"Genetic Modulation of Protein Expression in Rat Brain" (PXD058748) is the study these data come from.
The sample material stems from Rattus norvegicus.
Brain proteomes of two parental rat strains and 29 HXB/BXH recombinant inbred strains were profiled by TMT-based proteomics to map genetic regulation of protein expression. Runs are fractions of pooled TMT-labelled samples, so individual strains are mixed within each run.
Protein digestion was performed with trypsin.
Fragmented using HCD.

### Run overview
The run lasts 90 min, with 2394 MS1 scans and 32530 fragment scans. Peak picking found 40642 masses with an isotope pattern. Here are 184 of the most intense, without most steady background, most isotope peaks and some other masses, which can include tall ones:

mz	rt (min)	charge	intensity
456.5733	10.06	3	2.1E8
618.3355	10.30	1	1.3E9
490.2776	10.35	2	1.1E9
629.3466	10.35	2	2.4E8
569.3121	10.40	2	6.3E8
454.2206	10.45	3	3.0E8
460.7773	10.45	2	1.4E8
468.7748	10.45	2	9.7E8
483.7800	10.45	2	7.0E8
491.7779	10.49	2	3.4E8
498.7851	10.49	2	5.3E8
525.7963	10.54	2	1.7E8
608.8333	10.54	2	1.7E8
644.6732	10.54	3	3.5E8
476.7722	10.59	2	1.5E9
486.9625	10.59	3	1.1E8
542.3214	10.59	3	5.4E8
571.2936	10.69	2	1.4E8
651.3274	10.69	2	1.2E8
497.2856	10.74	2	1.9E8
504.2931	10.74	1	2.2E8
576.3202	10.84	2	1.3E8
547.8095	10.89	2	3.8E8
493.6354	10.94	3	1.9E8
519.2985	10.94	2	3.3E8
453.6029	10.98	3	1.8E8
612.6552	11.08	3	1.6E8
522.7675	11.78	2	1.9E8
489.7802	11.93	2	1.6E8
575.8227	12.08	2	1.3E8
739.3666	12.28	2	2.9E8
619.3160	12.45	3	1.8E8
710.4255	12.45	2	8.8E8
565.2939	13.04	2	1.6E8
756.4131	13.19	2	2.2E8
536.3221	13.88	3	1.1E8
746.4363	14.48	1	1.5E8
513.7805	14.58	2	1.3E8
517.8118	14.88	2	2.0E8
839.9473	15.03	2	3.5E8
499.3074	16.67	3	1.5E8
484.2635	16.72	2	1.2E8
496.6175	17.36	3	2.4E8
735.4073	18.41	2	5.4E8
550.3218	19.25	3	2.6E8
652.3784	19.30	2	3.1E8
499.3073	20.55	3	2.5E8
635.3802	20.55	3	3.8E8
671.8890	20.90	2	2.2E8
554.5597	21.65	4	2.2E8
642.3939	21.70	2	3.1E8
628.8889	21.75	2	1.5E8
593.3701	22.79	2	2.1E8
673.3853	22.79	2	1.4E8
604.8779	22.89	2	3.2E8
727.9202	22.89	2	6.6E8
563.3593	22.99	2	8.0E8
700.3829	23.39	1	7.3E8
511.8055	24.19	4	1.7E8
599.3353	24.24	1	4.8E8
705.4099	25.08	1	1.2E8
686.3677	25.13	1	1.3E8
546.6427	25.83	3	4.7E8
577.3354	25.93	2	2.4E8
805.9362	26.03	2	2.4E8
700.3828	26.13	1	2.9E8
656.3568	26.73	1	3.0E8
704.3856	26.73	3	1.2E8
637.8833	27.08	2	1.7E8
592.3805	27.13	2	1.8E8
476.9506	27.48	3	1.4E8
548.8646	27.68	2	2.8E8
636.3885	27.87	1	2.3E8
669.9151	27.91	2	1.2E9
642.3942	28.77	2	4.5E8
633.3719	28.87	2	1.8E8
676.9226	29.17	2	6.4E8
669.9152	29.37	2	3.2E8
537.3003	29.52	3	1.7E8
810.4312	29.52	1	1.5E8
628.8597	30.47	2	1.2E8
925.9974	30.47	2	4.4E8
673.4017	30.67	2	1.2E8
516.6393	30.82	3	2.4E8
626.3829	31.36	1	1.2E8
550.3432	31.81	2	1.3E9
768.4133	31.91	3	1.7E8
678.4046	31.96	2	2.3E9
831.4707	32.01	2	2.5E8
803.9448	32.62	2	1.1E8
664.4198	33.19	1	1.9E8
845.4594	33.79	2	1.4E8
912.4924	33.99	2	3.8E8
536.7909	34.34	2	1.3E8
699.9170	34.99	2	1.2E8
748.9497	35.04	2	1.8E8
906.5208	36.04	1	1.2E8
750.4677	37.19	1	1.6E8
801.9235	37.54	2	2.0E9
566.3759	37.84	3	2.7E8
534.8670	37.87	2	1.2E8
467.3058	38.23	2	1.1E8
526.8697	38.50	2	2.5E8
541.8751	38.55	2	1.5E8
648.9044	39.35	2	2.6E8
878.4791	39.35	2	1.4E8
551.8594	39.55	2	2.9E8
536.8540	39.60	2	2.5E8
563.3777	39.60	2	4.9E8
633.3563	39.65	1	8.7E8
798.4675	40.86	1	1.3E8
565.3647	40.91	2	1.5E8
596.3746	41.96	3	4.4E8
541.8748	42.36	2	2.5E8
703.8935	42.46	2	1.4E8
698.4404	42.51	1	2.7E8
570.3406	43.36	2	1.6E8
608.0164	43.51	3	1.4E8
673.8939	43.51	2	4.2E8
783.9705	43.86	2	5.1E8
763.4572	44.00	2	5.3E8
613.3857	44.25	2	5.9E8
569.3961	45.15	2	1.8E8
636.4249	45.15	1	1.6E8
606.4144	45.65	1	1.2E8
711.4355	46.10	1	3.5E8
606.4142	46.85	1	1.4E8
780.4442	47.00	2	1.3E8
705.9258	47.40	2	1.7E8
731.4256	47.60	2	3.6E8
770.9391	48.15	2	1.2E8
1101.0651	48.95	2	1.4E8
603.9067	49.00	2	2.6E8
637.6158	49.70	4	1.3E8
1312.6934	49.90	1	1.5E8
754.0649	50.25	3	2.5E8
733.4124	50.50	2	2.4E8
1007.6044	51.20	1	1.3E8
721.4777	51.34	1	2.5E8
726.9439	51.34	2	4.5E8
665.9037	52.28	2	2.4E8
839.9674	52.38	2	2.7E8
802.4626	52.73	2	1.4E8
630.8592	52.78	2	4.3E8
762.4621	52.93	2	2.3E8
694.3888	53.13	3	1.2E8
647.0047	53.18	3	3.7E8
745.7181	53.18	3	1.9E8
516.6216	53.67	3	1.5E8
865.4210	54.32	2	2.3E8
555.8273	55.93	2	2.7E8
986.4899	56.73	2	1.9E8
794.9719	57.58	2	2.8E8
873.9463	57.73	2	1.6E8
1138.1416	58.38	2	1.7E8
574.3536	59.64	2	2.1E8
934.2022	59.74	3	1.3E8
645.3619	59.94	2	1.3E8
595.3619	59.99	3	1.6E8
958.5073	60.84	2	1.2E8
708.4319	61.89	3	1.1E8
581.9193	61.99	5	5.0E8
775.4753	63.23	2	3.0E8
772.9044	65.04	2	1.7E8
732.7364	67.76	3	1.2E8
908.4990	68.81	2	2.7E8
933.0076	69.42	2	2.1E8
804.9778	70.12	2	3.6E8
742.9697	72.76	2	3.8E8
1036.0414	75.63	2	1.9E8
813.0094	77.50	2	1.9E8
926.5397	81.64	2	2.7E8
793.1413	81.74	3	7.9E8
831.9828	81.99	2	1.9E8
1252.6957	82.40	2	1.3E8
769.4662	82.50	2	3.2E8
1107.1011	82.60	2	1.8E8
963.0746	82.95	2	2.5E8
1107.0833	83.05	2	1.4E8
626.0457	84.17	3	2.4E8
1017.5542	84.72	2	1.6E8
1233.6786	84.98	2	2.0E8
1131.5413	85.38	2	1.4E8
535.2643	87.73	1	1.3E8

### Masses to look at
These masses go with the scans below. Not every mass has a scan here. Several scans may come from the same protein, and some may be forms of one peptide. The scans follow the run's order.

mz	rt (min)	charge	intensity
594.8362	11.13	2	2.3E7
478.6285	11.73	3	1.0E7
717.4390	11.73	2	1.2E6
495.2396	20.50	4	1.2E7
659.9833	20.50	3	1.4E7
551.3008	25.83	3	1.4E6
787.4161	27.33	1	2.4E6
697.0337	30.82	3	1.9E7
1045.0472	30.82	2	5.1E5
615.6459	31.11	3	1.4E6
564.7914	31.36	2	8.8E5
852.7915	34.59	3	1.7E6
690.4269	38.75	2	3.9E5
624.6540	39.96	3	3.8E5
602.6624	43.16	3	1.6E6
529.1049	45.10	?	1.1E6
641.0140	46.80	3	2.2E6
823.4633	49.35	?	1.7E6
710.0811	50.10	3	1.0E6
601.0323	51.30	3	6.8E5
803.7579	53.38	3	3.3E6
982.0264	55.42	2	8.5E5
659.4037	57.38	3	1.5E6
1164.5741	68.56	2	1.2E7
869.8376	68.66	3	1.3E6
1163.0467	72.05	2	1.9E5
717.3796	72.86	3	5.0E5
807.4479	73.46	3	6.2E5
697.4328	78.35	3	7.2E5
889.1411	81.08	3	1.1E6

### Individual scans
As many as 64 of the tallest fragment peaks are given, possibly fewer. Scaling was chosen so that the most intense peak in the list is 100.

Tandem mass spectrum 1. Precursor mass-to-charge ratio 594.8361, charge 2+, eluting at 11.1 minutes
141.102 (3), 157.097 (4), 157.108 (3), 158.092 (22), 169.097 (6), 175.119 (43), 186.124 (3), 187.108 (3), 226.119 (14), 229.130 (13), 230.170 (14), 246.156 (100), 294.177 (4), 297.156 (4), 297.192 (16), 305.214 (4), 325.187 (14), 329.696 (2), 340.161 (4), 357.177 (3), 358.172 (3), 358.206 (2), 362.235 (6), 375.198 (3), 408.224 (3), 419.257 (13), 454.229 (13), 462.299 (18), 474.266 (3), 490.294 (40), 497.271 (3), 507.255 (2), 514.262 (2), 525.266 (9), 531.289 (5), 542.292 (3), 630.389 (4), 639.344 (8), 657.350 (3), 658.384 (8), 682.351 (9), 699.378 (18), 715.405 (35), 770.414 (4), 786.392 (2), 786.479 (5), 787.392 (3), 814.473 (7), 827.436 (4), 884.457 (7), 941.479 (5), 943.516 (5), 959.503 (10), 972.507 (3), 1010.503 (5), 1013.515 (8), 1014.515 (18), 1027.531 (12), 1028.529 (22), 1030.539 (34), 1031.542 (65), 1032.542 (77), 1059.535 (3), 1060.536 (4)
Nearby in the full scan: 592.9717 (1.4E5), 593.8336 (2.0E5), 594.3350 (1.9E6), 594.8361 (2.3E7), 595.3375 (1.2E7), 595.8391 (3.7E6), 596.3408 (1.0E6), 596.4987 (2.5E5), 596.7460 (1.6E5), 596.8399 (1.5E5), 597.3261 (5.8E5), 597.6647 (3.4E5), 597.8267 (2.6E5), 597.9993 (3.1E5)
Interpreted peaks:
ion	m/z
y1 +R	175.12
y2 +A	246.16
y3 +E	375.20
y4 +V	474.27
y5 +G	531.29
y7 +PA	699.38
y8 +A	770.41
y9 +G	827.44
b1 +[+304.2071]-G	362.24
b2 +G	419.26
b3 +A	490.29
b5 +PA	658.38
b6 +G	715.41
b7 +V	814.47
b8 +E	943.52
y1-H2O	157.11
y1-NH3	158.09
y2-NH3	229.13
y3-NH3	358.17
y5-NH3	514.26
y7-NH3	682.35
a3	462.30
a5	630.39
a7	786.48
int(AP-CO)	141.10
int(GV)	157.10
int(AP)	169.10
int(GAP)	226.12
int(GAPA)	297.16
int(PAGV)	325.19
int(AGVE)	357.18
int(PAGVE)	454.23
int(PAGVEA)	525.27
whole tag	305.21
First choice: [+304.2071]-GGAPAGVEAR, 99%

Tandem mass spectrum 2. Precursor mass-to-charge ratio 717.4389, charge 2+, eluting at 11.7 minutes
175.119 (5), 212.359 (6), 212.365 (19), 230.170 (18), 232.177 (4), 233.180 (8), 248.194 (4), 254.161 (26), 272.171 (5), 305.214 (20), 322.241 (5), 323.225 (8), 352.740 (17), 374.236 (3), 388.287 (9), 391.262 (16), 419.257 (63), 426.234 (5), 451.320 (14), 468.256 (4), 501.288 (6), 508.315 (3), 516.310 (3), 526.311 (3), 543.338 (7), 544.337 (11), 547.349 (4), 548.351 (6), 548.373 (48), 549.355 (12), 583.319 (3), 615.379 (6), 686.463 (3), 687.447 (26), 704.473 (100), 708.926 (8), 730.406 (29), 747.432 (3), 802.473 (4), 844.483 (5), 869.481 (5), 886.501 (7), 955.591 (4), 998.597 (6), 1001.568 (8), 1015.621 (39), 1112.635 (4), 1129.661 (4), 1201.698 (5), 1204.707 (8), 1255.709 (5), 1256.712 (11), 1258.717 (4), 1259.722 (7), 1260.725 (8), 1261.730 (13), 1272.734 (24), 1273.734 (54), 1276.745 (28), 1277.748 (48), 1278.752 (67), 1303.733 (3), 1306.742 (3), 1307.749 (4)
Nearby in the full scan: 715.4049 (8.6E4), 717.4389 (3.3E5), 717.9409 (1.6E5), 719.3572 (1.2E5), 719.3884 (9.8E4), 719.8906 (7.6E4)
Interpreted peaks:
ion	m/z
y1 +K[+304.2071]	451.32
y2 +P	548.37
y3 +R	704.47
y6 +PVD	1015.62
y6++	508.32
b1 +[+304.2071]-N	419.26
b2 +P	516.31
b3 +V	615.38
b4 +D	730.41
b5 +R	886.50
y3-H2O	686.46
y3-NH3	687.45
y4-NH3	802.47
y6-NH3	998.60
b5-NH3	869.48
a1	391.26
precursor-NH3++	708.93
int(RP)	254.16
int(PVDR)	468.26
whole tag	305.21
First choice: [+304.2071]-NPVDRPK[+304.2071], 99%

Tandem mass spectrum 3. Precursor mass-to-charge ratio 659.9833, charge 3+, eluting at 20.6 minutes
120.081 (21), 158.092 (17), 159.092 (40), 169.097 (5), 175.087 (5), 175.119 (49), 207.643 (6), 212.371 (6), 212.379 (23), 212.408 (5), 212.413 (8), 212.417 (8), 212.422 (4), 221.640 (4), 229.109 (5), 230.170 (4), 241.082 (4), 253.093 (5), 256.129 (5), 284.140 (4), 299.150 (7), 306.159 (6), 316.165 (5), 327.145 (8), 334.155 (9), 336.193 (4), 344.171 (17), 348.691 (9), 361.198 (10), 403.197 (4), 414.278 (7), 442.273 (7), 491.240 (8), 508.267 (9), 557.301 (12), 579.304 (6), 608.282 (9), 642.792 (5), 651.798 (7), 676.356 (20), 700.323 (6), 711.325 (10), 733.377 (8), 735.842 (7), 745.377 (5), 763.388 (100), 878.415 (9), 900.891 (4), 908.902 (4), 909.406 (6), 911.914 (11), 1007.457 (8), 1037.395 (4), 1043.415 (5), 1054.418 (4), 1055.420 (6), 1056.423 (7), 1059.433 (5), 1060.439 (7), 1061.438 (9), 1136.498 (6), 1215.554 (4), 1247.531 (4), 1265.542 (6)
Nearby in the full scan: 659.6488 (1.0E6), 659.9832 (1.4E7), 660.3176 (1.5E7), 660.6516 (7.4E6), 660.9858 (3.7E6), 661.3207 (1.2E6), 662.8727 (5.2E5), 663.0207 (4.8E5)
Interpreted peaks:
ion	m/z
y1 +R	175.12
y2 +W	361.20
y3 +F	508.27
y4 +A	579.30
y5 +P	676.36
y6 +S	763.39
y7 +D	878.42
y8 +E	1007.46
y9 +E	1136.50
y10 +E	1265.54
y11++ +R	711.33
b1 +[+304.2071]-H	442.27
b1++	221.64
b2 +D	557.30
b7	1215.55
b7++	608.28
b8++ +S	651.80
b9++ +P	700.32
b10++ +A	735.84
y1-NH3	158.09
y2-NH3	344.17
y3-NH3	491.24
y6-H2O	745.38
y10-H2O	1247.53
b3-NH3++	348.69
b8-H2O++	642.79
a1	414.28
int(PA)	169.10
int(SPA)	256.13
int(FW-CO)	306.16
int(PAF)	316.17
int(FW)	334.16
int(SPAF)	403.20
imm. F	120.08
imm. W	159.09
First choice: [+304.2071]-HDREEEDSPAFWR, 99%

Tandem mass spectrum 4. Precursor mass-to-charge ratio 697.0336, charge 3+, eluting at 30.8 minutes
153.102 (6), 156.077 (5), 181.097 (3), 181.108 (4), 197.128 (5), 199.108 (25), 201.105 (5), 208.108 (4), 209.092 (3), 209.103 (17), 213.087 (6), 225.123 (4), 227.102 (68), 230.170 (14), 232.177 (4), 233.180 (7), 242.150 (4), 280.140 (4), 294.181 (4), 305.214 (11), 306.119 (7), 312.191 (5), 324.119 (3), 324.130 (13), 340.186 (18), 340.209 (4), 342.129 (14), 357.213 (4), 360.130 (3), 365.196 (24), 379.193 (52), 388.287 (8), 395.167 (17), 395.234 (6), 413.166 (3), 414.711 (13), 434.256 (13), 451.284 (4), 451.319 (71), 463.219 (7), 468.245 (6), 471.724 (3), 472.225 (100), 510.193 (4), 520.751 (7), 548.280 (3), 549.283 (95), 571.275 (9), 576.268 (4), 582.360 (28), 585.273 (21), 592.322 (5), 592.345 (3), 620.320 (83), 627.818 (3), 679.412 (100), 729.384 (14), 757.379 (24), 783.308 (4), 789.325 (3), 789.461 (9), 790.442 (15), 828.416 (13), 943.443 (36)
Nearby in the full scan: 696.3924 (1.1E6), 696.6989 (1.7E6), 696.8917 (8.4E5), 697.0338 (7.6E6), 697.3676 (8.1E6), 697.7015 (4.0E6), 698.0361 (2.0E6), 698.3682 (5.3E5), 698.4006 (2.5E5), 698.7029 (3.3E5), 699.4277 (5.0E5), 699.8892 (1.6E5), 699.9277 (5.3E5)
Interpreted peaks:
ion	m/z
y1 +K[+304.2071]	451.32
y2 +M	582.36
y3 +P	679.41
y3++	340.21
b1 +[+304.2071]-E	434.26
b2 +D	549.28
b3 +A	620.32
b4 +H	757.38
b4++	379.19
b5 +A	828.42
b5++	414.71
b6 +D	943.44
b6++	472.23
b7++ +P	520.75
b8++ +E	585.27
y4-H2O	789.46
y4-NH3	790.44
b6-H2O++	463.22
b8-H2O++	576.27
a3	592.32
a4	729.38
int(AH-CO)	181.11
int(PE-CO)	199.11
int(PE-H2O)	209.09
int(AH)	209.10
int(DP)	213.09
int(PE)	227.10
int(IQ)	242.15
int(AHA)	280.14
int(DPE-H2O)	324.12
int(DAH)	324.13
int(PEI)	340.19
int(DPE)	342.13
int(DAHA)	395.17
int(ADPE)	413.17
int(PEIQ)	468.25
whole tag	305.21
First choice: [+304.2071]-EDAHADPEIQPMK[+304.2071], 99%

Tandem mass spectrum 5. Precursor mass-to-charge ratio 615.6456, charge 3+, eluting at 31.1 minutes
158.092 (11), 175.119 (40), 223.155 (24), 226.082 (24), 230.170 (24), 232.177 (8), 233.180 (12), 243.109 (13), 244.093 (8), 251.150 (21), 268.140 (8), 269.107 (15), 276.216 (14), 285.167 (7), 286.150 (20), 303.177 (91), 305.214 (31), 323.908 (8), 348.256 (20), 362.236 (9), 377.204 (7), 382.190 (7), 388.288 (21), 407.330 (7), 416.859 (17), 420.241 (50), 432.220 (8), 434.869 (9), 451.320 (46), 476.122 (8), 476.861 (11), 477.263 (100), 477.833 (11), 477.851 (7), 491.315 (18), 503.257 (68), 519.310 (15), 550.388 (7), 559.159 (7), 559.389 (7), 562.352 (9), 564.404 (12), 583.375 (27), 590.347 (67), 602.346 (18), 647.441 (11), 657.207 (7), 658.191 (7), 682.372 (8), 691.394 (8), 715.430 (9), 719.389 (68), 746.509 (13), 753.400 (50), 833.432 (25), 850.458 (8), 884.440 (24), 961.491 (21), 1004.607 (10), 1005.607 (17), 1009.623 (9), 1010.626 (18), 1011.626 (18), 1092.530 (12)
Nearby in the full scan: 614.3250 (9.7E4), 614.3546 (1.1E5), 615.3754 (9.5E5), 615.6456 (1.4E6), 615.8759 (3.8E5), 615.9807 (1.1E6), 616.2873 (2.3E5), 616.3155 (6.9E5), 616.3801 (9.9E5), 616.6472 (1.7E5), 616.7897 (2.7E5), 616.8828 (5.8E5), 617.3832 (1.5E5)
Interpreted peaks:
ion	m/z
y1 +R	175.12
y2 +Q	303.18
y3 +E	432.22
y4 +A	503.26
y6 +HI	753.40
y6++	377.20
y7 +M	884.44
b1 +[+304.2071]-G	362.24
b2 +D	477.26
b3 +L	590.35
b4 +E	719.39
b5 +N	833.43
b6 +Q	961.49
b7 +M	1092.53
y1-NH3	158.09
y2-H2O	285.17
y2-NH3	286.15
a3	562.35
a4	691.39
int(HI-CO)	223.16
int(EN-H2O)	226.08
int(NQ)	243.11
int(EN)	244.09
int(HI)	251.15
int(MH)	269.11
int(MHI)	382.19
whole tag	305.21
First choice: [+304.2071]-GDLENQMHIAEQR, 99%

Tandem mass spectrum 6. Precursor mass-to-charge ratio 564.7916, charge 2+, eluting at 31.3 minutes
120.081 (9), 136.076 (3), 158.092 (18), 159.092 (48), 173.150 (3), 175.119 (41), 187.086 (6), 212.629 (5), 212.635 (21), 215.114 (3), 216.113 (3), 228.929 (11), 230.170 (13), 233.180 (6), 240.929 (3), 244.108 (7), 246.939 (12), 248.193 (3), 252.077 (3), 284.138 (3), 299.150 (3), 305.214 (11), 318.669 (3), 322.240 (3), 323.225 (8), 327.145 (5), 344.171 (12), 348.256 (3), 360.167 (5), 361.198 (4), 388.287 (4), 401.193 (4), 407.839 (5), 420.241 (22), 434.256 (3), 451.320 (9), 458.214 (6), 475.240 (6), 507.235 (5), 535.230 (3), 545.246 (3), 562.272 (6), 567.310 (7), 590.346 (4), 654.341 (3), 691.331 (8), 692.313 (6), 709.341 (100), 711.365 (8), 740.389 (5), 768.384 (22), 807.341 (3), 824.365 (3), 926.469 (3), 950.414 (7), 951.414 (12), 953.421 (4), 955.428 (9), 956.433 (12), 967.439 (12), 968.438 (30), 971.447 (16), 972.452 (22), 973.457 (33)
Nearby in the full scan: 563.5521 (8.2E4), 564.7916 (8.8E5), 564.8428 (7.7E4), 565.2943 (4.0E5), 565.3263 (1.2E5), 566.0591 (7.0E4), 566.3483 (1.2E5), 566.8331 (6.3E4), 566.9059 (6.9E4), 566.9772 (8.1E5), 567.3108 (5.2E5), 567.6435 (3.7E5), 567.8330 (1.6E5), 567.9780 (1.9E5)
Interpreted peaks:
ion	m/z
y1 +R	175.12
y2 +W	361.20
y4 +GG	475.24
y5 +S	562.27
y6 +F	709.34
b1 +[+304.2071]-D	420.24
b2 +F	567.31
b3 +S	654.34
b4 +G	711.37
b5 +G	768.38
y1-NH3	158.09
y2-NH3	344.17
y3-NH3	401.19
y4-NH3	458.21
y5-NH3	545.25
y6-H2O	691.33
y6-NH3	692.31
a5	740.39
int(GW-CO)	216.11
int(GW)	244.11
imm. F	120.08
imm. W	159.09
whole tag	305.21
First choice: [+304.2071]-DFSGGWR, 99%

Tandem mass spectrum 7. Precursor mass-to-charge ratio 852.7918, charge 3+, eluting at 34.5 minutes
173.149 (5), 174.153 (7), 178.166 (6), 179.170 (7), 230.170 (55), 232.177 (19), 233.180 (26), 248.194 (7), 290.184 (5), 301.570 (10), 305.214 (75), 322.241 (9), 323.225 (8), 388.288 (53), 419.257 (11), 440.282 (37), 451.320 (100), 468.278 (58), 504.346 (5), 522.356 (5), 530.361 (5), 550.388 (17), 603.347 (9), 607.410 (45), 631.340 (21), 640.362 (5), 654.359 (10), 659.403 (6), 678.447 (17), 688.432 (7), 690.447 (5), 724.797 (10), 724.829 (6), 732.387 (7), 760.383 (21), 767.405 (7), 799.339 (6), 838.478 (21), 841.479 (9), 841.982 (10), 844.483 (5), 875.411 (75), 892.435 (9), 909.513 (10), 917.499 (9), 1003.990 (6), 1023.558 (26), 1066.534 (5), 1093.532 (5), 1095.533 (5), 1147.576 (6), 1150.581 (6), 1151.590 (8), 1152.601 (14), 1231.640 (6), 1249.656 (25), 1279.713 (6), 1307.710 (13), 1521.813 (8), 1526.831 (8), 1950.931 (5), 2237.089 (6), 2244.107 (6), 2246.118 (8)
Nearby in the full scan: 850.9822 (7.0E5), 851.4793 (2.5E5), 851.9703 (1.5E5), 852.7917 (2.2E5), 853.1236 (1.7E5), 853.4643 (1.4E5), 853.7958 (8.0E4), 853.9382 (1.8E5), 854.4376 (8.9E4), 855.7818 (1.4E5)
Interpreted peaks:
ion	m/z
y1 +K[+304.2071]	451.32
y2 +V	550.39
y3 +G	607.41
y4 +A	678.45
y5 +C[+57.0215]	838.48
y6 +A	909.51
y8 +GG	1023.56
y9 +E	1152.60
y10 +P	1249.66
y11++ +K[+304.2071]	841.48
b1 +[+304.2071]-Y	468.28
b2 +Y	631.34
b3 +E	760.38
b4 +D	875.41
b5 +K[+304.2071]	1307.71
b5++	654.36
b7++ +PE	767.41
b13++	1003.99
y10-H2O	1231.64
a1	440.28
a2	603.35
a3	732.39
a5	1279.71
int(K[+304.2071]P)	530.36
int(K[+304.2071]PE)	659.40
whole tag	305.21
y11++ M+1	841.98
First choice: [+304.2071]-YYEDK[+304.2071]PEGGAC[+57.0215]AGVK[+304.2071], 99%

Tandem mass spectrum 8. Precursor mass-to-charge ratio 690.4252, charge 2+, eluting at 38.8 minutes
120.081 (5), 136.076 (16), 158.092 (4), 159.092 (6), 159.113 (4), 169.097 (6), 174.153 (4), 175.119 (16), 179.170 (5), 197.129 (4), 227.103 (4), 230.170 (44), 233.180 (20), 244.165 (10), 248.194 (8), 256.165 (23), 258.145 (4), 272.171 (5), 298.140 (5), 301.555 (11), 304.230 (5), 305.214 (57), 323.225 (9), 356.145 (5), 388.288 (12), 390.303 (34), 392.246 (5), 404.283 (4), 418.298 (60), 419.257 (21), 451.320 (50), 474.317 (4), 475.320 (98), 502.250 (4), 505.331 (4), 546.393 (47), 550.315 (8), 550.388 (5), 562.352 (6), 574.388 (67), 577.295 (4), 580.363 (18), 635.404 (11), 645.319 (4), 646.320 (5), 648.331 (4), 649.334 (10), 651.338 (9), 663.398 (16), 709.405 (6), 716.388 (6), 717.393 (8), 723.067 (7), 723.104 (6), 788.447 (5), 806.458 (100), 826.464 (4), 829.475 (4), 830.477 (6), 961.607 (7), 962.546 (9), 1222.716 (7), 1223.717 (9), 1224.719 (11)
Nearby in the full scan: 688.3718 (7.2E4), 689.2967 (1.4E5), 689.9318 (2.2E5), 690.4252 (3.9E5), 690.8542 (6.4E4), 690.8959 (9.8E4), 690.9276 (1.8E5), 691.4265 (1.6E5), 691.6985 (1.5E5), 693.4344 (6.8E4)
Interpreted peaks:
ion	m/z
y1 +K[+304.2071]	451.32
y2 +E	580.36
y3 +E	709.41
y4 +P	806.46
y6 +GV	962.55
b1 +[+304.2071]-L	418.30
b2 +G	475.32
b3 +V	574.39
y2-H2O	562.35
y4-H2O	788.45
a1	390.30
a3	546.39
int(VP)	197.13
int(PE)	227.10
int(PEE)	356.15
whole tag	305.21
First choice: [+304.2071]-LGVPEEK[+304.2071], 90%

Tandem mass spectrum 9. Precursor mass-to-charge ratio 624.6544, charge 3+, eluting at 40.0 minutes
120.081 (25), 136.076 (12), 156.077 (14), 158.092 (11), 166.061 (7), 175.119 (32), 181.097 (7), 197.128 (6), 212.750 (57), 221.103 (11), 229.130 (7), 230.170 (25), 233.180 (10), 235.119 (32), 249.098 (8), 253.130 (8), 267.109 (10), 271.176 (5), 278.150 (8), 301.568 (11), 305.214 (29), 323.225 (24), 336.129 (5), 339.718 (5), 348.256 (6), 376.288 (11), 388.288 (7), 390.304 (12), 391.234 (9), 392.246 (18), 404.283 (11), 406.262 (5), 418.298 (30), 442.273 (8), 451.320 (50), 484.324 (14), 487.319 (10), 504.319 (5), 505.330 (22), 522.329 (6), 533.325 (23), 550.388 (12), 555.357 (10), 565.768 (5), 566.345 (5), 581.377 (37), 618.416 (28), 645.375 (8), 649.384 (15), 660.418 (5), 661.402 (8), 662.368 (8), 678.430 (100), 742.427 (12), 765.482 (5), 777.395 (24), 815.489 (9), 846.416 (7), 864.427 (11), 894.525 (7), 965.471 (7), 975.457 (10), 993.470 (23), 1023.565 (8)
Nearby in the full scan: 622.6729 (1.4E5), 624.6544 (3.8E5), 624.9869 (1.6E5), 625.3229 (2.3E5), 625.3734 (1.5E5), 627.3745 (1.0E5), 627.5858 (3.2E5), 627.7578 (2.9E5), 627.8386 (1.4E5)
Interpreted peaks:
ion	m/z
y1 +R	175.12
y5	645.38
y6 +P	742.43
b1 +[+304.2071]-L	418.30
b2 +D	533.33
b3 +E	662.37
b4 +D	777.40
b5 +S	864.43
b6 +E	993.47
b7++ +H	565.77
y1-NH3	158.09
y2-NH3	271.18
y4-CH4SO	484.32
y5-CH4SO	581.38
y6-CH4SO	678.43
y7-CH4SO	815.49
b5-H2O	846.42
b6-H2O	975.46
a1	390.30
a2	505.33
a6	965.47
whole tag	305.21
First choice: [+304.2071]-LDEDSEHPPM[+15.9949]ILR, 99%

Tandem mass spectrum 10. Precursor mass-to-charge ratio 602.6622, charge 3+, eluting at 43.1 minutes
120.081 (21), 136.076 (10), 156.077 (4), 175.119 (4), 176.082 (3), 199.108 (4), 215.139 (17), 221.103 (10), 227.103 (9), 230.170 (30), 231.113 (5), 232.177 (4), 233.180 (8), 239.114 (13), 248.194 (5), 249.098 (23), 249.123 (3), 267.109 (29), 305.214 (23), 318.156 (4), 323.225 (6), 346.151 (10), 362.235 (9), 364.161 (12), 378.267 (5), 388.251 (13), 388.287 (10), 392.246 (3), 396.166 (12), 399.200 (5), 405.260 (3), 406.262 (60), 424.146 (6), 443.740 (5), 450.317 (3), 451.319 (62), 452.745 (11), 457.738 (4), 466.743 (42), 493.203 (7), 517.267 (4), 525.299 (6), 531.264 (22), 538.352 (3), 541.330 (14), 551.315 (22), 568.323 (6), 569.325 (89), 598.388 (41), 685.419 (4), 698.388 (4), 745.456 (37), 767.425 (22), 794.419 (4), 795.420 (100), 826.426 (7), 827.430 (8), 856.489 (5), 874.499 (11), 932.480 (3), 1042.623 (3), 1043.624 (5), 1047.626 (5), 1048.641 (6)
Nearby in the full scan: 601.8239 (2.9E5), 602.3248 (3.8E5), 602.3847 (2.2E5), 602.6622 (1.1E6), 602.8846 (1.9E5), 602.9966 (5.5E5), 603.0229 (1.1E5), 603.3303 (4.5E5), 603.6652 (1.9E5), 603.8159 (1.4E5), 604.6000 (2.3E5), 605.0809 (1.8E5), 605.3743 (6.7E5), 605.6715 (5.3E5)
Interpreted peaks:
ion	m/z
y1 +K[+304.2071]	451.32
y2 +F	598.39
y3 +F	745.46
y4 +E	874.50
b1 +[+304.2071]-T	406.26
b2 +Y	569.33
b4 +PE	795.42
b5 +H	932.48
b5++	466.74
b6++ +E	531.26
y4-H2O	856.49
b2-H2O	551.32
b5-H2O++	457.74
a1	378.27
a2	541.33
a4	767.43
int(PE-CO)	199.11
int(PE)	227.10
int(EH-CO)	239.11
int(EH-H2O)	249.10
int(EH)	267.11
int(PEH-H2O)	346.15
int(PEH)	364.16
int(PEHE)	493.20
imm. F	120.08
imm. Y	136.08
whole tag	305.21
First choice: [+304.2071]-TYPEHEFFK[+304.2071], 99%

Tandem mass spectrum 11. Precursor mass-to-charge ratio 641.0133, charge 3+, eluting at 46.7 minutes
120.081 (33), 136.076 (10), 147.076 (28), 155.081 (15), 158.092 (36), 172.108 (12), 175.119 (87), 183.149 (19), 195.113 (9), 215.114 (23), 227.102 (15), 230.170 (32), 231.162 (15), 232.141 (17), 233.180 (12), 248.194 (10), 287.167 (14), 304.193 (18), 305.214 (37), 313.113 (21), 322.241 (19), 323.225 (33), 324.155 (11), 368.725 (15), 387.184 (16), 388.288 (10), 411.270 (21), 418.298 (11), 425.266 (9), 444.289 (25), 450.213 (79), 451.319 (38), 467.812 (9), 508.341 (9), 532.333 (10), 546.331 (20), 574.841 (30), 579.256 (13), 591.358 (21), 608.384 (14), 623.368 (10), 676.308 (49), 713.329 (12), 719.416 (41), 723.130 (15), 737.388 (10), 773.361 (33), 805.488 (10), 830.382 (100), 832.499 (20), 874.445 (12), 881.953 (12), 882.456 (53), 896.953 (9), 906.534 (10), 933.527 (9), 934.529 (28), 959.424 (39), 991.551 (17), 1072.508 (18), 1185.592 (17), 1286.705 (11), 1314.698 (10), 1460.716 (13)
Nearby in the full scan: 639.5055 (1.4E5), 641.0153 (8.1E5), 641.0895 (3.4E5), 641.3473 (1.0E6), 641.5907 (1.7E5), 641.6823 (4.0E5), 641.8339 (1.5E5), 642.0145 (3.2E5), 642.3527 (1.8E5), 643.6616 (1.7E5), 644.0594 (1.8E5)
Interpreted peaks:
ion	m/z
y1 +R	175.12
y2 +G	232.14
y4 +SM	450.21
y5 +E	579.26
y6 +P	676.31
y7 +P	773.36
y7++	387.18
y8 +G	830.38
y9 +E	959.42
y10 +L	1072.51
y11 +L	1185.59
y13 +FQ	1460.72
b1++ +[+304.2071]-R	231.16
b2 +F	608.38
b3++ +Q	368.73
b4++ +L	425.27
b6++ +LE	546.33
b7++ +G	574.84
b8++ +P	623.37
y1-NH3	158.09
y2-NH3	215.11
b2-NH3	591.36
b3-NH3	719.42
b4-NH3	832.50
int(GP)	155.08
int(PP)	195.11
int(PE)	227.10
int(PPE)	324.16
imm. F	120.08
whole tag	305.21
First choice: [+304.2071]-RFQLLEGPPESMGR, 99%

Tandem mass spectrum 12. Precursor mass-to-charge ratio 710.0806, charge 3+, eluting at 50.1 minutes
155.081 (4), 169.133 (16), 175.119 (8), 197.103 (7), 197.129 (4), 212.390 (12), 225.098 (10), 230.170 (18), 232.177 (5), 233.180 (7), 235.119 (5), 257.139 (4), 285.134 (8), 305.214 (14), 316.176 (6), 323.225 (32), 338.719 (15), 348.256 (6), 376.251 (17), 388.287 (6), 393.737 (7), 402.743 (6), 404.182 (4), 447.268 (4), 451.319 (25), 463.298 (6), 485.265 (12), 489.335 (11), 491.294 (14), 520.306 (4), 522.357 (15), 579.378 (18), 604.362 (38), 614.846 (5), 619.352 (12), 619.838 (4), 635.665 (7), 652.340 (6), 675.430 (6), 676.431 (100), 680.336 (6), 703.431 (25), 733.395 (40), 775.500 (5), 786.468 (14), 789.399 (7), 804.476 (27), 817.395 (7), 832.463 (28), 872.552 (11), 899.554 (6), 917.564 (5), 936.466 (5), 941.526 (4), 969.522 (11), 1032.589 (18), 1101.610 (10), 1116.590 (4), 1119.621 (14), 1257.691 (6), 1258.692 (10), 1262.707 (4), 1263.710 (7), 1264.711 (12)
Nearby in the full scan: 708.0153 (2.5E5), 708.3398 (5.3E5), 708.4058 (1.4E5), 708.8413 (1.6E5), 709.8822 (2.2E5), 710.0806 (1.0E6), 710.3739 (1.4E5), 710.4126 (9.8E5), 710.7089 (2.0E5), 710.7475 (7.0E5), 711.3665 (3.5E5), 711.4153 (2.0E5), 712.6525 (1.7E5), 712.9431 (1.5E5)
Interpreted peaks:
ion	m/z
y1 +K[+304.2071]	451.32
y2 +A	522.36
y3 +G	579.38
y4 +P	676.43
y4++	338.72
y5 +V	775.50
y6 +P	872.55
b1 +[+304.2071]-A	376.25
b2 +I	489.34
b3 +D	604.36
b4 +V	703.43
b5 +T	804.48
b6 +I	917.56
b7 +D	1032.59
b8 +S	1119.62
b5-H2O	786.47
b6-H2O	899.55
b8-H2O	1101.61
b9-H2O++	619.84
a1	348.26
int(PG)	155.08
int(PV-CO)	169.13
int(SH-CO)	197.10
int(PV)	197.13
int(SH)	225.10
int(HP)	235.12
whole tag	305.21
First choice: [+304.2071]-AIDVTIDSHPVPGAK[+304.2071], 99%

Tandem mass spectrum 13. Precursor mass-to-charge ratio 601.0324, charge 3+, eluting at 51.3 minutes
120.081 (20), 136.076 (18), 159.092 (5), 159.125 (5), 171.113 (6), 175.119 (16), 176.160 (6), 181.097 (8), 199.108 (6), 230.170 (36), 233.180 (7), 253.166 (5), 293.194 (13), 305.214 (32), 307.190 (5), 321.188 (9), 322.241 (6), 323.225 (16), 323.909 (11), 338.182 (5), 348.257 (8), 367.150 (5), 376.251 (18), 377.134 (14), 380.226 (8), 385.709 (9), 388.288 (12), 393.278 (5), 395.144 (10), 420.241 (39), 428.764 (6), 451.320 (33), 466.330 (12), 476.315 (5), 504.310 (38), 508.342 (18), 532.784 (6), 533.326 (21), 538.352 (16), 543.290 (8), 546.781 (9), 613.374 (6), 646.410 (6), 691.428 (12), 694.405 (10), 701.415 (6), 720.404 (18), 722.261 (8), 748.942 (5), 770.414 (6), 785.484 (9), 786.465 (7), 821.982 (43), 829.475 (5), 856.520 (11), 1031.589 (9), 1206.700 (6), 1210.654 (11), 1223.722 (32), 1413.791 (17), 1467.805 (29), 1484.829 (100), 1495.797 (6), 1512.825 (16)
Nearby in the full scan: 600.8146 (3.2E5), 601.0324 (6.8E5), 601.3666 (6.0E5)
Interpreted peaks:
ion	m/z
y1 +K[+304.2071]	451.32
y2 +S	538.35
y3 +Y	701.42
y5 +GA	829.48
y10++	691.43
b1 +[+304.2071]-D	420.24
b2 +I	533.33
b3 +I	646.41
b4-NH3	785.48
b5-NH3	856.52
b5-NH3++	428.76
imm. Y	136.08
whole tag	305.21
First choice: [+304.2071]-DIIRAVGAYSK[+304.2071], 99%

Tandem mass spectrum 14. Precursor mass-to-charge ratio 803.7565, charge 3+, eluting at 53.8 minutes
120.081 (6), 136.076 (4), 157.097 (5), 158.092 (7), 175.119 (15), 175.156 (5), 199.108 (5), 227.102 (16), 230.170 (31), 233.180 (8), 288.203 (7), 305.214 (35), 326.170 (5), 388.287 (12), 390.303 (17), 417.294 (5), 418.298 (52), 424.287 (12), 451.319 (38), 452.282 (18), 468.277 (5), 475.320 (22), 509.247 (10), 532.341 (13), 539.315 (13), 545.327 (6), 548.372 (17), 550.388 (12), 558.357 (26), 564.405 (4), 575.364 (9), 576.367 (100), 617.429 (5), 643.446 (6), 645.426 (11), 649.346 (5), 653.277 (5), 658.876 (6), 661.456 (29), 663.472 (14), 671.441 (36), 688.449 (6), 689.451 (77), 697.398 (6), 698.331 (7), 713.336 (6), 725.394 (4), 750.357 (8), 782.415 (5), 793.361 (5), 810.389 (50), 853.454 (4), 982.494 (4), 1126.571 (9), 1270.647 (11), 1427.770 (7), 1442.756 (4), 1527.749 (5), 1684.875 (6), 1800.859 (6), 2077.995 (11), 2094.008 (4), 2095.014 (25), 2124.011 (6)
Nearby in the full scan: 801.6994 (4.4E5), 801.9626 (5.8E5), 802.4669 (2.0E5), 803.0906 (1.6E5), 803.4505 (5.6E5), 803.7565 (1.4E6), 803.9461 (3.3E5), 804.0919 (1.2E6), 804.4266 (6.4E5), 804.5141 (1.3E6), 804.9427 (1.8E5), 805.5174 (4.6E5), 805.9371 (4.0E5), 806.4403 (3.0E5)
Interpreted peaks:
ion	m/z
y1 +R	175.12
y5	509.25
y7 +GF	713.34
y8 +P	810.39
y11 +GQK[+304.2071]	1427.77
y14 +GAE	1684.88
b1 +[+304.2071]-F	452.28
b2 +S	539.32
b3 +W	725.39
b4 +G	782.42
b5 +A	853.45
b6 +E	982.49
y1-NH3	158.09
y8-NH3	793.36
a1	424.29
a3	697.40
imm. F	120.08
imm. Y	136.08
whole tag	305.21
First choice: [+304.2071]-FSWGAEGQK[+304.2071]PGFGYGGR, 99%

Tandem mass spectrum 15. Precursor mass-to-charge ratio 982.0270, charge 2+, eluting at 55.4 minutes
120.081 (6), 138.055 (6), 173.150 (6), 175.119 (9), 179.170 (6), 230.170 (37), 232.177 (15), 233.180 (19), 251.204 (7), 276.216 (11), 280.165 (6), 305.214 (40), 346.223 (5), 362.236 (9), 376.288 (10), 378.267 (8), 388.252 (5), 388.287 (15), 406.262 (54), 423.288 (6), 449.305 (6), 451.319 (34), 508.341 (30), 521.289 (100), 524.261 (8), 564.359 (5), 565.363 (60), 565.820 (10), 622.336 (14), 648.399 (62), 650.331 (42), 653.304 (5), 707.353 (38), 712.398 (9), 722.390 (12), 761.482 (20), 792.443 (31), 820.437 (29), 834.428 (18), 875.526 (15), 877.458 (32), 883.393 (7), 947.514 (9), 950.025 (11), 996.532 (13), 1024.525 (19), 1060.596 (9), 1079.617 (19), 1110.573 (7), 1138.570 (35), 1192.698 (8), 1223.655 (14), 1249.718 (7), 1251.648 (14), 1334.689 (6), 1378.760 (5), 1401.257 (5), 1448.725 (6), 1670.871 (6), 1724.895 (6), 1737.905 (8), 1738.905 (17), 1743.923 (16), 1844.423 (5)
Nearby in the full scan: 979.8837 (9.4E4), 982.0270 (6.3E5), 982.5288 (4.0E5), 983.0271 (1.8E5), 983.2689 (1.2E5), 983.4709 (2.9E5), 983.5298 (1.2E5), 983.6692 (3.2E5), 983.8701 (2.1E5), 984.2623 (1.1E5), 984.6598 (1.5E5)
Interpreted peaks:
ion	m/z
y1 +K[+304.2071]	451.32
y2 +G	508.34
y3 +G	565.36
y4 +M[+15.9949]	712.40
b1 +[+304.2071]-T	406.26
b2 +D	521.29
b3 +E	650.33
b4 +G	707.35
b5 +L	820.44
b6 +G	877.46
b7 +F	1024.53
b8 +N	1138.57
b9 +I	1251.65
y4-CH4SO	648.40
y5-CH4SO	761.48
y6-CH4SO	875.53
y8-CH4SO	1079.62
y9-CH4SO	1192.70
y10-CH4SO	1249.72
y11-CH4SO	1378.76
b10-CH4SO	1334.69
b12-CH4SO	1448.73
a1	378.27
a3	622.34
a5	792.44
a7	996.53
a8	1110.57
a9	1223.66
precursor-CH4SO++	950.03
imm. F	120.08
whole tag	305.21
First choice: [+304.2071]-TDEGLGFNIM[+15.9949]GGK[+304.2071], 99%

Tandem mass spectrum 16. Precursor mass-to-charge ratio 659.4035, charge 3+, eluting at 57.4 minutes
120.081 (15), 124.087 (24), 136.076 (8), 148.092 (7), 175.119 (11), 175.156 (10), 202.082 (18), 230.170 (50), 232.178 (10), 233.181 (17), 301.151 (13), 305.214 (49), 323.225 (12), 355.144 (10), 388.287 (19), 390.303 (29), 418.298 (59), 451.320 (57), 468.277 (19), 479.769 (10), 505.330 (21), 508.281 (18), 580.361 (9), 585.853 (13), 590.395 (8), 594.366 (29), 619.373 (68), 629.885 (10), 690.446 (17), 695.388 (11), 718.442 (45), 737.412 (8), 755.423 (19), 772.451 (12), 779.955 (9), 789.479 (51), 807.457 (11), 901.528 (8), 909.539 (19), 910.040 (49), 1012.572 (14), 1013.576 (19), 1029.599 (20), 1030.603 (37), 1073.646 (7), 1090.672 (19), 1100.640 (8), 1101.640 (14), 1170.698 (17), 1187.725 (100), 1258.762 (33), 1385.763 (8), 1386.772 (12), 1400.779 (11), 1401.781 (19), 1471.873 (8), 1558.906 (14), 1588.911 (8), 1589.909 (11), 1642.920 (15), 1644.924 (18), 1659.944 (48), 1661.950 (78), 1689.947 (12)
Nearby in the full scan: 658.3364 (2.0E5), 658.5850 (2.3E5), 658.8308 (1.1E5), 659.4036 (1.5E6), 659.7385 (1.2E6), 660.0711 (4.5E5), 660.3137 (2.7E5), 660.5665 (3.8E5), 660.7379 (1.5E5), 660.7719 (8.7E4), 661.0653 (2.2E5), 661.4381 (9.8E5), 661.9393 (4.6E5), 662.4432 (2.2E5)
Interpreted peaks:
ion	m/z
y1 +K[+304.2071]	451.32
y6	1090.67
y7 +P	1187.73
y7++	594.37
y8 +A	1258.76
y8++	629.89
y10 +NV	1471.87
y11 +S	1558.91
y11++	779.96
b1 +[+304.2071]-L	418.30
b2 +S	505.33
b3 +N	619.37
b4 +V	718.44
b5 +A	789.48
y2-NH3	590.40
y6-NH3	1073.65
y7-NH3	1170.70
y7-NH3++	585.85
b5-NH3	772.45
a1	390.30
a4	690.45
int(SN)	202.08
int(SNV)	301.15
int(PPC[+57.0215])	355.14
int(PPC[+57.0215]ILR)	737.41
whole tag	305.21
First choice: [+304.2071]-LSNVAPPC[+57.0215]ILRK[+304.2071], 99%

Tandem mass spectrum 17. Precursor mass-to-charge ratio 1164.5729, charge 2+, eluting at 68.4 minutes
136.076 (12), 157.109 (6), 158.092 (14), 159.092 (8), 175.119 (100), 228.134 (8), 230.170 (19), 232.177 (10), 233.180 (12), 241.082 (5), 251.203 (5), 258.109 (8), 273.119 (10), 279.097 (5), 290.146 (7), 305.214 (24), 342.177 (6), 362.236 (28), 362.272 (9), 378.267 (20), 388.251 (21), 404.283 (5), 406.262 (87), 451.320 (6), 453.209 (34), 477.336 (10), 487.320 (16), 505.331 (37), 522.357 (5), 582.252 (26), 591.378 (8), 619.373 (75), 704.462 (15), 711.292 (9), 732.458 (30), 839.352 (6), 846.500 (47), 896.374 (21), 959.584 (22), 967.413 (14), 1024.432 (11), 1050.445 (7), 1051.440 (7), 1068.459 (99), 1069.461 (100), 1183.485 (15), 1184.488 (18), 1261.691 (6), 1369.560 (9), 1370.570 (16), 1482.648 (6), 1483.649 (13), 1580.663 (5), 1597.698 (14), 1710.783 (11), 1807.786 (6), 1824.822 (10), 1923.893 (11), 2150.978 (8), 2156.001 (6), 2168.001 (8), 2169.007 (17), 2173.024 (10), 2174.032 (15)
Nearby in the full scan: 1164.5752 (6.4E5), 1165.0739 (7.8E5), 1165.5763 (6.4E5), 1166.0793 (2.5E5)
Interpreted peaks:
ion	m/z
y1 +R	175.12
y2 +D	290.15
y3 +Y	453.21
y4 +E	582.25
y5 +E	711.29
y6 +Q	839.35
y7 +G	896.37
y8 +A	967.41
y9 +T	1068.46
y10 +D	1183.49
y11 +W	1369.56
y12 +L	1482.65
b1 +[+304.2071]-T	406.26
b2 +V	505.33
b3 +N	619.37
b4 +L	732.46
b5 +N	846.50
b6 +L	959.58
y1-H2O	157.11
y1-NH3	158.09
y2-NH3	273.12
y9-H2O	1050.45
y9-NH3	1051.44
b2-H2O	487.32
a1	378.27
a2	477.34
a3	591.38
a4	704.46
int(NL)	228.13
int(QE)	258.11
int(YD)	279.10
int(NLN)	342.18
imm. Y	136.08
imm. W	159.09
whole tag	305.21
y9 M+1	1069.46
y10 M+1	1184.49
First choice: [+304.2071]-TVNLNLWDTAGQEEYDR, 99%

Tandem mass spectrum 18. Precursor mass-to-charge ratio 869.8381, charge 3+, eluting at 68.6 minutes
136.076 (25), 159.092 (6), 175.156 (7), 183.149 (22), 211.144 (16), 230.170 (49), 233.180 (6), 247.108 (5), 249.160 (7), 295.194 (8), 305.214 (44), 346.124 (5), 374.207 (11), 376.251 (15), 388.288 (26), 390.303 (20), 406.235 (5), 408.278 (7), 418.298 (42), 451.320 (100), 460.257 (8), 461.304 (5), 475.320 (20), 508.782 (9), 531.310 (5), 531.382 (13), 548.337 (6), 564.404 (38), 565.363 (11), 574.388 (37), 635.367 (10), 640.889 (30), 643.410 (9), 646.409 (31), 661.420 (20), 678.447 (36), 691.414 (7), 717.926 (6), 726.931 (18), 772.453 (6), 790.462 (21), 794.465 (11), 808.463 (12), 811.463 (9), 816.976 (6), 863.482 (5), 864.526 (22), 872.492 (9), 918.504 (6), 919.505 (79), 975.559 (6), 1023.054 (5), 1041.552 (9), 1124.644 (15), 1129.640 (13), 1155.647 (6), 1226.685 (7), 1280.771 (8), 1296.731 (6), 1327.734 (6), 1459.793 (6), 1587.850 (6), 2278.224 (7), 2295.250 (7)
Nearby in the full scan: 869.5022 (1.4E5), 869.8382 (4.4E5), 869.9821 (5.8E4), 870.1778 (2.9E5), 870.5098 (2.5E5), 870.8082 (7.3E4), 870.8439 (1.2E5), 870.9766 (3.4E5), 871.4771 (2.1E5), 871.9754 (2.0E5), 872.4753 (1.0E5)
Interpreted peaks:
ion	m/z
y1 +K[+304.2071]	451.32
y2 +L	564.40
y3 +N	678.45
y4 +W	864.53
y6 +YQ	1155.65
y7 +A	1226.69
y8 +T	1327.73
b1 +[+304.2071]-L	418.30
b2 +L	531.38
b3 +D	646.41
b6 +K[+304.2071]SD	1280.77
b6++	640.89
b7++ +T	691.41
b8++ +A	726.93
b9++ +Y	808.46
b10++ +Q	872.49
y3-NH3	661.42
y5-NH3	975.56
b8-H2O++	717.93
b10-H2O++	863.48
a1	390.30
int(DK[+304.2071])	548.34
int(DK[+304.2071]S)	635.37
imm. Y	136.08
imm. W	159.09
whole tag	305.21
First choice: [+304.2071]-LLDK[+304.2071]SDTAYQWNLK[+304.2071], 99%

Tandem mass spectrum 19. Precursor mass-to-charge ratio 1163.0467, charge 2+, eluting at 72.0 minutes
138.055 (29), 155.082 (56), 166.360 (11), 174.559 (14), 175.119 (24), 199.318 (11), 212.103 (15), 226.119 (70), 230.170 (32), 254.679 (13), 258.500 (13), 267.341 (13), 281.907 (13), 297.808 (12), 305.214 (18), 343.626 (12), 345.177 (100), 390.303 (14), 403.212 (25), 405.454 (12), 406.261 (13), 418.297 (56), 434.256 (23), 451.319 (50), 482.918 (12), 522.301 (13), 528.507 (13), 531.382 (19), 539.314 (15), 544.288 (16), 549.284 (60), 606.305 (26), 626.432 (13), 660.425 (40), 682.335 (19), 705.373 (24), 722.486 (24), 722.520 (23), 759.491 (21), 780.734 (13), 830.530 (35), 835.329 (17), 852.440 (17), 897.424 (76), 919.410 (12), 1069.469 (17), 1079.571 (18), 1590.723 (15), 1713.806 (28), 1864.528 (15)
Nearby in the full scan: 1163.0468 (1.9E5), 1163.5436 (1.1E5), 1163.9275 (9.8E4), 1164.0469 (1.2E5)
Interpreted peaks:
ion	m/z
y1 +R	175.12
y4 +SLF	522.30
y5 +C[+57.0215]	682.34
y7 +NT	897.42
b1 +[+304.2071]-E	434.26
b2 +D	549.28
b3 +G	606.31
b4 +V	705.37
b5 +F	852.44
b7 +NI	1079.57
a1	406.26
whole tag	305.21
First choice: [+304.2071]-EDGVFNISM[+15.9949]DNTC[+57.0215]SLFR, 99%

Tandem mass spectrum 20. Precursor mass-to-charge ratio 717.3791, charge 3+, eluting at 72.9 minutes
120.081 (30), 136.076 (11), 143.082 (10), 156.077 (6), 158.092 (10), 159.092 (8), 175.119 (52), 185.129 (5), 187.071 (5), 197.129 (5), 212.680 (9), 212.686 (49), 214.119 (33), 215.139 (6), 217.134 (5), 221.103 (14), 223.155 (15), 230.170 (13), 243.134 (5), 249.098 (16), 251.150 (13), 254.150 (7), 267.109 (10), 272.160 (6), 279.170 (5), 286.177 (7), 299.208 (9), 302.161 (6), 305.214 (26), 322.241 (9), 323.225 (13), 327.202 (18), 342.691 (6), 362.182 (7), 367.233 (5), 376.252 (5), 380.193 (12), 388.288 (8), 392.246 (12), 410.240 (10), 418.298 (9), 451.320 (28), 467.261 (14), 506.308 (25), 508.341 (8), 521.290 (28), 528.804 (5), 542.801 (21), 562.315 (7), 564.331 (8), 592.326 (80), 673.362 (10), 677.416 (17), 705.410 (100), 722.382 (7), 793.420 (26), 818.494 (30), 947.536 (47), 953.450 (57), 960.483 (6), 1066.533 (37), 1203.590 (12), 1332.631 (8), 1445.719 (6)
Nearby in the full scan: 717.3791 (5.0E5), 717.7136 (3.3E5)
Interpreted peaks:
ion	m/z
y1 +R	175.12
y4 +FAL	506.31
y6 +SE	722.38
y7 +A	793.42
y8 +C[+57.0215]	953.45
y9 +L	1066.53
y10 +H	1203.59
y11 +E	1332.63
y12 +I	1445.72
b1 +[+304.2071]-S	392.25
b2 +E	521.29
b3 +A	592.33
b4 +I	705.41
b5 +I	818.49
b6 +E	947.54
b7++ +H	542.80
y1-NH3	158.09
a3	564.33
a4	677.42
int(AI)	185.13
int(IE-CO)	215.14
int(HL-CO)	223.16
int(IE)	243.13
int(EH-H2O)	249.10
int(HL)	251.15
int(EH)	267.11
int(IEH-H2O)	362.18
int(IEH)	380.19
imm. F	120.08
whole tag	305.21
First choice: [+304.2071]-SEAIIEHLC[+57.0215]ASEFALR, 99%

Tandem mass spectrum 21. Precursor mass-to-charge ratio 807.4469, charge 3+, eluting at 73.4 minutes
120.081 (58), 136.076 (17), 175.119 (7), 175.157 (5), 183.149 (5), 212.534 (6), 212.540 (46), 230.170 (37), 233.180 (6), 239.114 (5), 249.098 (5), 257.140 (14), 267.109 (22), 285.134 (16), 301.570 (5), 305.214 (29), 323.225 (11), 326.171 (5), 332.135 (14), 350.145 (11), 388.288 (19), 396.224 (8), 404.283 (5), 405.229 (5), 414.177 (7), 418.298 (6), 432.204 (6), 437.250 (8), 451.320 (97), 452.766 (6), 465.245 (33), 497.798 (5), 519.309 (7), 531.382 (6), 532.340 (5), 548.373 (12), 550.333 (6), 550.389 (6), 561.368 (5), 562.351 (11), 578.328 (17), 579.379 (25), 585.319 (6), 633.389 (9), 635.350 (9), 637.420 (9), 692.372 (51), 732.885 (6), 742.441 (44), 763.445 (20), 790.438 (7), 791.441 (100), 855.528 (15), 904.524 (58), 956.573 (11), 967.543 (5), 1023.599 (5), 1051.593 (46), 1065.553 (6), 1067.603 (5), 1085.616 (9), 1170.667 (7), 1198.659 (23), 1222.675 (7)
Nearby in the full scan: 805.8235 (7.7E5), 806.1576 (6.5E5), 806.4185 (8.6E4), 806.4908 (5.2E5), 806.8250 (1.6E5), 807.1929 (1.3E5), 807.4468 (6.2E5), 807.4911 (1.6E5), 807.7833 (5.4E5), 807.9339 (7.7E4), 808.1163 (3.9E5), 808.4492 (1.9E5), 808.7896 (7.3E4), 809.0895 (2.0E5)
Interpreted peaks:
ion	m/z
y1 +K[+304.2071]	451.32
y2 +Q	579.38
y3 +Y	742.44
y4 +L	855.53
y5 +T	956.57
y6 +E	1085.62
y7 +H	1222.68
b1 +[+304.2071]-C[+57.0215]	465.25
b2 +I	578.33
b3 +G	635.35
b4 +G	692.37
b5 +V	791.44
b6 +I	904.52
b7 +F	1051.59
b8 +F	1198.66
b10++ +HE	732.89
y2-H2O	561.37
y2-NH3	562.35
y6-H2O	1067.60
a1	437.25
a2	550.33
a5	763.45
a7	1023.60
a8	1170.67
int(HE-CO)	239.11
int(HE-H2O)	249.10
int(FH-CO)	257.14
int(HE)	267.11
int(FH)	285.13
int(FHE)	414.18
int(FFH)	432.20
imm. F	120.08
imm. Y	136.08
whole tag	305.21
First choice: [+304.2071]-C[+57.0215]IGGVIFFHETLYQK[+304.2071], 99%

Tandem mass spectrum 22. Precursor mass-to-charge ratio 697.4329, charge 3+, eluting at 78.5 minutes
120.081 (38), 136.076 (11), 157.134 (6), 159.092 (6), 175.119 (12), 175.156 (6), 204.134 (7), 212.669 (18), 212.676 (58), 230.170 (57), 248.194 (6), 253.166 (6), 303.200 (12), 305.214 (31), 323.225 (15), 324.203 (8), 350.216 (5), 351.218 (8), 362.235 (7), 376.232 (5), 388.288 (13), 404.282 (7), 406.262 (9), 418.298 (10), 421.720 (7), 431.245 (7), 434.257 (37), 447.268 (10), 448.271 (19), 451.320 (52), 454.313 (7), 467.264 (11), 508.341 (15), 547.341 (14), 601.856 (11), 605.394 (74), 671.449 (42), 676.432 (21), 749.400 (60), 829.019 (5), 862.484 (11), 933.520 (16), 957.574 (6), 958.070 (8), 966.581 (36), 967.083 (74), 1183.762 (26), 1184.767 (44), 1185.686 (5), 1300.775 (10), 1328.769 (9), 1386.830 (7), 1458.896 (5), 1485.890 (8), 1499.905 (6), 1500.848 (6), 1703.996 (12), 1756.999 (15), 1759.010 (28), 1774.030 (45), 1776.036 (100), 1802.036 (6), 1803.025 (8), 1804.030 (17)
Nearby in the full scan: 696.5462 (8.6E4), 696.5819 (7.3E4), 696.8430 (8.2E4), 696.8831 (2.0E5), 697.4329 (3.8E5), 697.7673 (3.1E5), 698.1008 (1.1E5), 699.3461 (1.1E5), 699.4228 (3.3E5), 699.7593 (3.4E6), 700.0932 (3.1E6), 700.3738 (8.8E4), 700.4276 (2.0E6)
Interpreted peaks:
ion	m/z
y1 +K[+304.2071]	451.32
y2 +G	508.34
y3 +P	605.39
y3++	303.20
y4 +A	676.43
y10++	671.45
y13++ +LSD	829.02
b1 +[+304.2071]-E	434.26
b2 +L	547.34
b4 +SD	749.40
b5 +I	862.48
b6 +A	933.52
b8++ +LR	601.86
b11 +IVA	1485.89
b8-NH3	1185.69
a1	406.26
int(IALR)	454.31
whole tag	305.21
First choice: [+304.2071]-ELSDIALRIVAPGK[+304.2071], 99%

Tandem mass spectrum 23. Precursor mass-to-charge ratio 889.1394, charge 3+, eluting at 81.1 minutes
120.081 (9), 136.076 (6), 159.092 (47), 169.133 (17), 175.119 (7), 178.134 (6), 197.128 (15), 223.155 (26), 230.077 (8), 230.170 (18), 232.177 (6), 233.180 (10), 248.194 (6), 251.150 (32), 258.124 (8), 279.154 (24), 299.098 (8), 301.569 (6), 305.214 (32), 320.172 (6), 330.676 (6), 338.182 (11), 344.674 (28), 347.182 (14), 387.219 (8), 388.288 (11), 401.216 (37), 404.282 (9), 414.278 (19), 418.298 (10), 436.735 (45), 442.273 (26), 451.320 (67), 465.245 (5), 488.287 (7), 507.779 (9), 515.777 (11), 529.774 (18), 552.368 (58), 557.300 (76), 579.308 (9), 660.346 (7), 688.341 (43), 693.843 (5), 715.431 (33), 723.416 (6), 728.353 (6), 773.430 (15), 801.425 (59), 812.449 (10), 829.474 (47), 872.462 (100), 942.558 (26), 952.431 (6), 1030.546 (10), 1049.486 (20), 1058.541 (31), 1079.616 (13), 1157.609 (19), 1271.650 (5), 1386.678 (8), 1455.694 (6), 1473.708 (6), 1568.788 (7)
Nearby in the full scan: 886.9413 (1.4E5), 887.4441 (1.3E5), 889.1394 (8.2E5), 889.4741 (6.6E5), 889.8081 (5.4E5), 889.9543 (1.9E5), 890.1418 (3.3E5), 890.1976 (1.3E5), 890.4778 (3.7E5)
Interpreted peaks:
ion	m/z
y1 +K[+304.2071]	451.32
y2 +T	552.37
y3 +Y	715.43
y4 +N	829.47
y5 +L	942.56
y6 +H	1079.62
b1 +[+304.2071]-H	442.27
b2 +D	557.30
b2++	279.15
b3 +M	688.34
b3++	344.67
b4 +L	801.43
b4++	401.22
b5 +A	872.46
b5++	436.74
b6 +W	1058.54
b6++	529.77
b7 +V	1157.61
b7++	579.31
b8 +N	1271.65
b9 +D	1386.68
b9++	693.84
b10 +S	1473.71
y4-NH3	812.45
b10-H2O	1455.69
b10-H2O++	728.35
b11-H2O	1568.79
a1	414.28
a3	660.35
a4	773.43
a6	1030.55
int(LH-CO)	223.16
int(ND)	230.08
int(LH)	251.15
int(AW)	258.12
int(SLH-H2O)	320.17
int(SLH)	338.18
imm. Y	136.08
imm. W	159.09
whole tag	305.21
First choice: [+304.2071]-HDMLAWVNDSLHLNYTK[+304.2071], 99%

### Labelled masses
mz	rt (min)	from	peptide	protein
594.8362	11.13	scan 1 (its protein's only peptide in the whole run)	[+304.2071]-GGAPAGVEAR	Mtch1 (rests on one peptide)
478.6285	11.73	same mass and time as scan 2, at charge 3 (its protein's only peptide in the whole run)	[+304.2071]-NPVDRPK[+304.2071]	Map7 (rests on one peptide)
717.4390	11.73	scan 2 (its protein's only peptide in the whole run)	[+304.2071]-NPVDRPK[+304.2071]	Map7 (rests on one peptide)
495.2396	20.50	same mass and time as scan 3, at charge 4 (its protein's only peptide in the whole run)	[+304.2071]-HDREEEDSPAFWR	Fhit (rests on one peptide)
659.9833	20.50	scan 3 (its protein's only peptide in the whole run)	[+304.2071]-HDREEEDSPAFWR	Fhit (rests on one peptide)
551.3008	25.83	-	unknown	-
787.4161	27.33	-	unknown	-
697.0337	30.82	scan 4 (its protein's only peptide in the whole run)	[+304.2071]-EDAHADPEIQPMK[+304.2071]	Nrcam (rests on one peptide)
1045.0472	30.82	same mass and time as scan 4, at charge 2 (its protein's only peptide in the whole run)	[+304.2071]-EDAHADPEIQPMK[+304.2071]	Nrcam (rests on one peptide)
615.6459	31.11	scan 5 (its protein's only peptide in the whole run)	[+304.2071]-GDLENQMHIAEQR	Arih2 (rests on one peptide)
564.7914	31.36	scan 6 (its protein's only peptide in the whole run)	[+304.2071]-DFSGGWR	Abcf2 (rests on one peptide)
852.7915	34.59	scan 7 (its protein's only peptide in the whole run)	[+304.2071]-YYEDK[+304.2071]PEGGAC[+57.0215]AGVK[+304.2071]	Coa5 (rests on one peptide)
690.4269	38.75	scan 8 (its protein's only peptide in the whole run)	[+304.2071]-LGVPEEK[+304.2071]	Lrch1 (rests on one peptide)
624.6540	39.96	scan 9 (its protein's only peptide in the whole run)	[+304.2071]-LDEDSEHPPM[+15.9949]ILR	Wipi2 (rests on one peptide)
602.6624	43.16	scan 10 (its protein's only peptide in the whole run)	[+304.2071]-TYPEHEFFK[+304.2071]	Evi5l (rests on one peptide)
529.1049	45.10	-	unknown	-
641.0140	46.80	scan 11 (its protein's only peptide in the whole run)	[+304.2071]-RFQLLEGPPESMGR	Gdi1 (rests on one peptide)
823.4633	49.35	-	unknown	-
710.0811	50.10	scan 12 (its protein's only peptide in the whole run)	[+304.2071]-AIDVTIDSHPVPGAK[+304.2071]	Susd5 (rests on one peptide)
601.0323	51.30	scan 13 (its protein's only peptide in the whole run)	[+304.2071]-DIIRAVGAYSK[+304.2071]	Protease 1 (P15636) of Achromobacter lyticus, a contaminant (rests on one peptide)
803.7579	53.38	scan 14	[+304.2071]-FSWGAEGQK[+304.2071]PGFGYGGR	Mbp
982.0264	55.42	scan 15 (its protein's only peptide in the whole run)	[+304.2071]-TDEGLGFNIM[+15.9949]GGK[+304.2071]	Lin7b (rests on one peptide)
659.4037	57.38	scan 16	[+304.2071]-LSNVAPPC[+57.0215]ILRK[+304.2071]	Mapre3
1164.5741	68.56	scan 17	[+304.2071]-TVNLNLWDTAGQEEYDR	Rhog
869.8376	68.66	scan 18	[+304.2071]-LLDK[+304.2071]SDTAYQWNLK[+304.2071]	Omg
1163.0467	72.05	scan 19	[+304.2071]-EDGVFNISM[+15.9949]DNTC[+57.0215]SLFR	Gmps
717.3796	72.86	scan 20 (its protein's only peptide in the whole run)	[+304.2071]-SEAIIEHLC[+57.0215]ASEFALR	Sfrp1 (rests on one peptide)
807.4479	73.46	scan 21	[+304.2071]-C[+57.0215]IGGVIFFHETLYQK[+304.2071]	Aldoc
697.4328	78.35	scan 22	[+304.2071]-ELSDIALRIVAPGK[+304.2071]	Aldoc
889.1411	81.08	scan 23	[+304.2071]-HDMLAWVNDSLHLNYTK[+304.2071]	Mapre3

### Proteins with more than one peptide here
- Scans 16 and 23: 2 peptides of Microtubule-associated protein RP/EB family member 3 (Mapre3, Q5XIT1). These scans cover residues 18-34 and 175-186 of its 281 residues.
- Scans 21 and 22: 2 peptides of Fructose-bisphosphate aldolase C (Aldoc, P09117). These scans cover residues 15-28 and 73-87 of its 363 residues.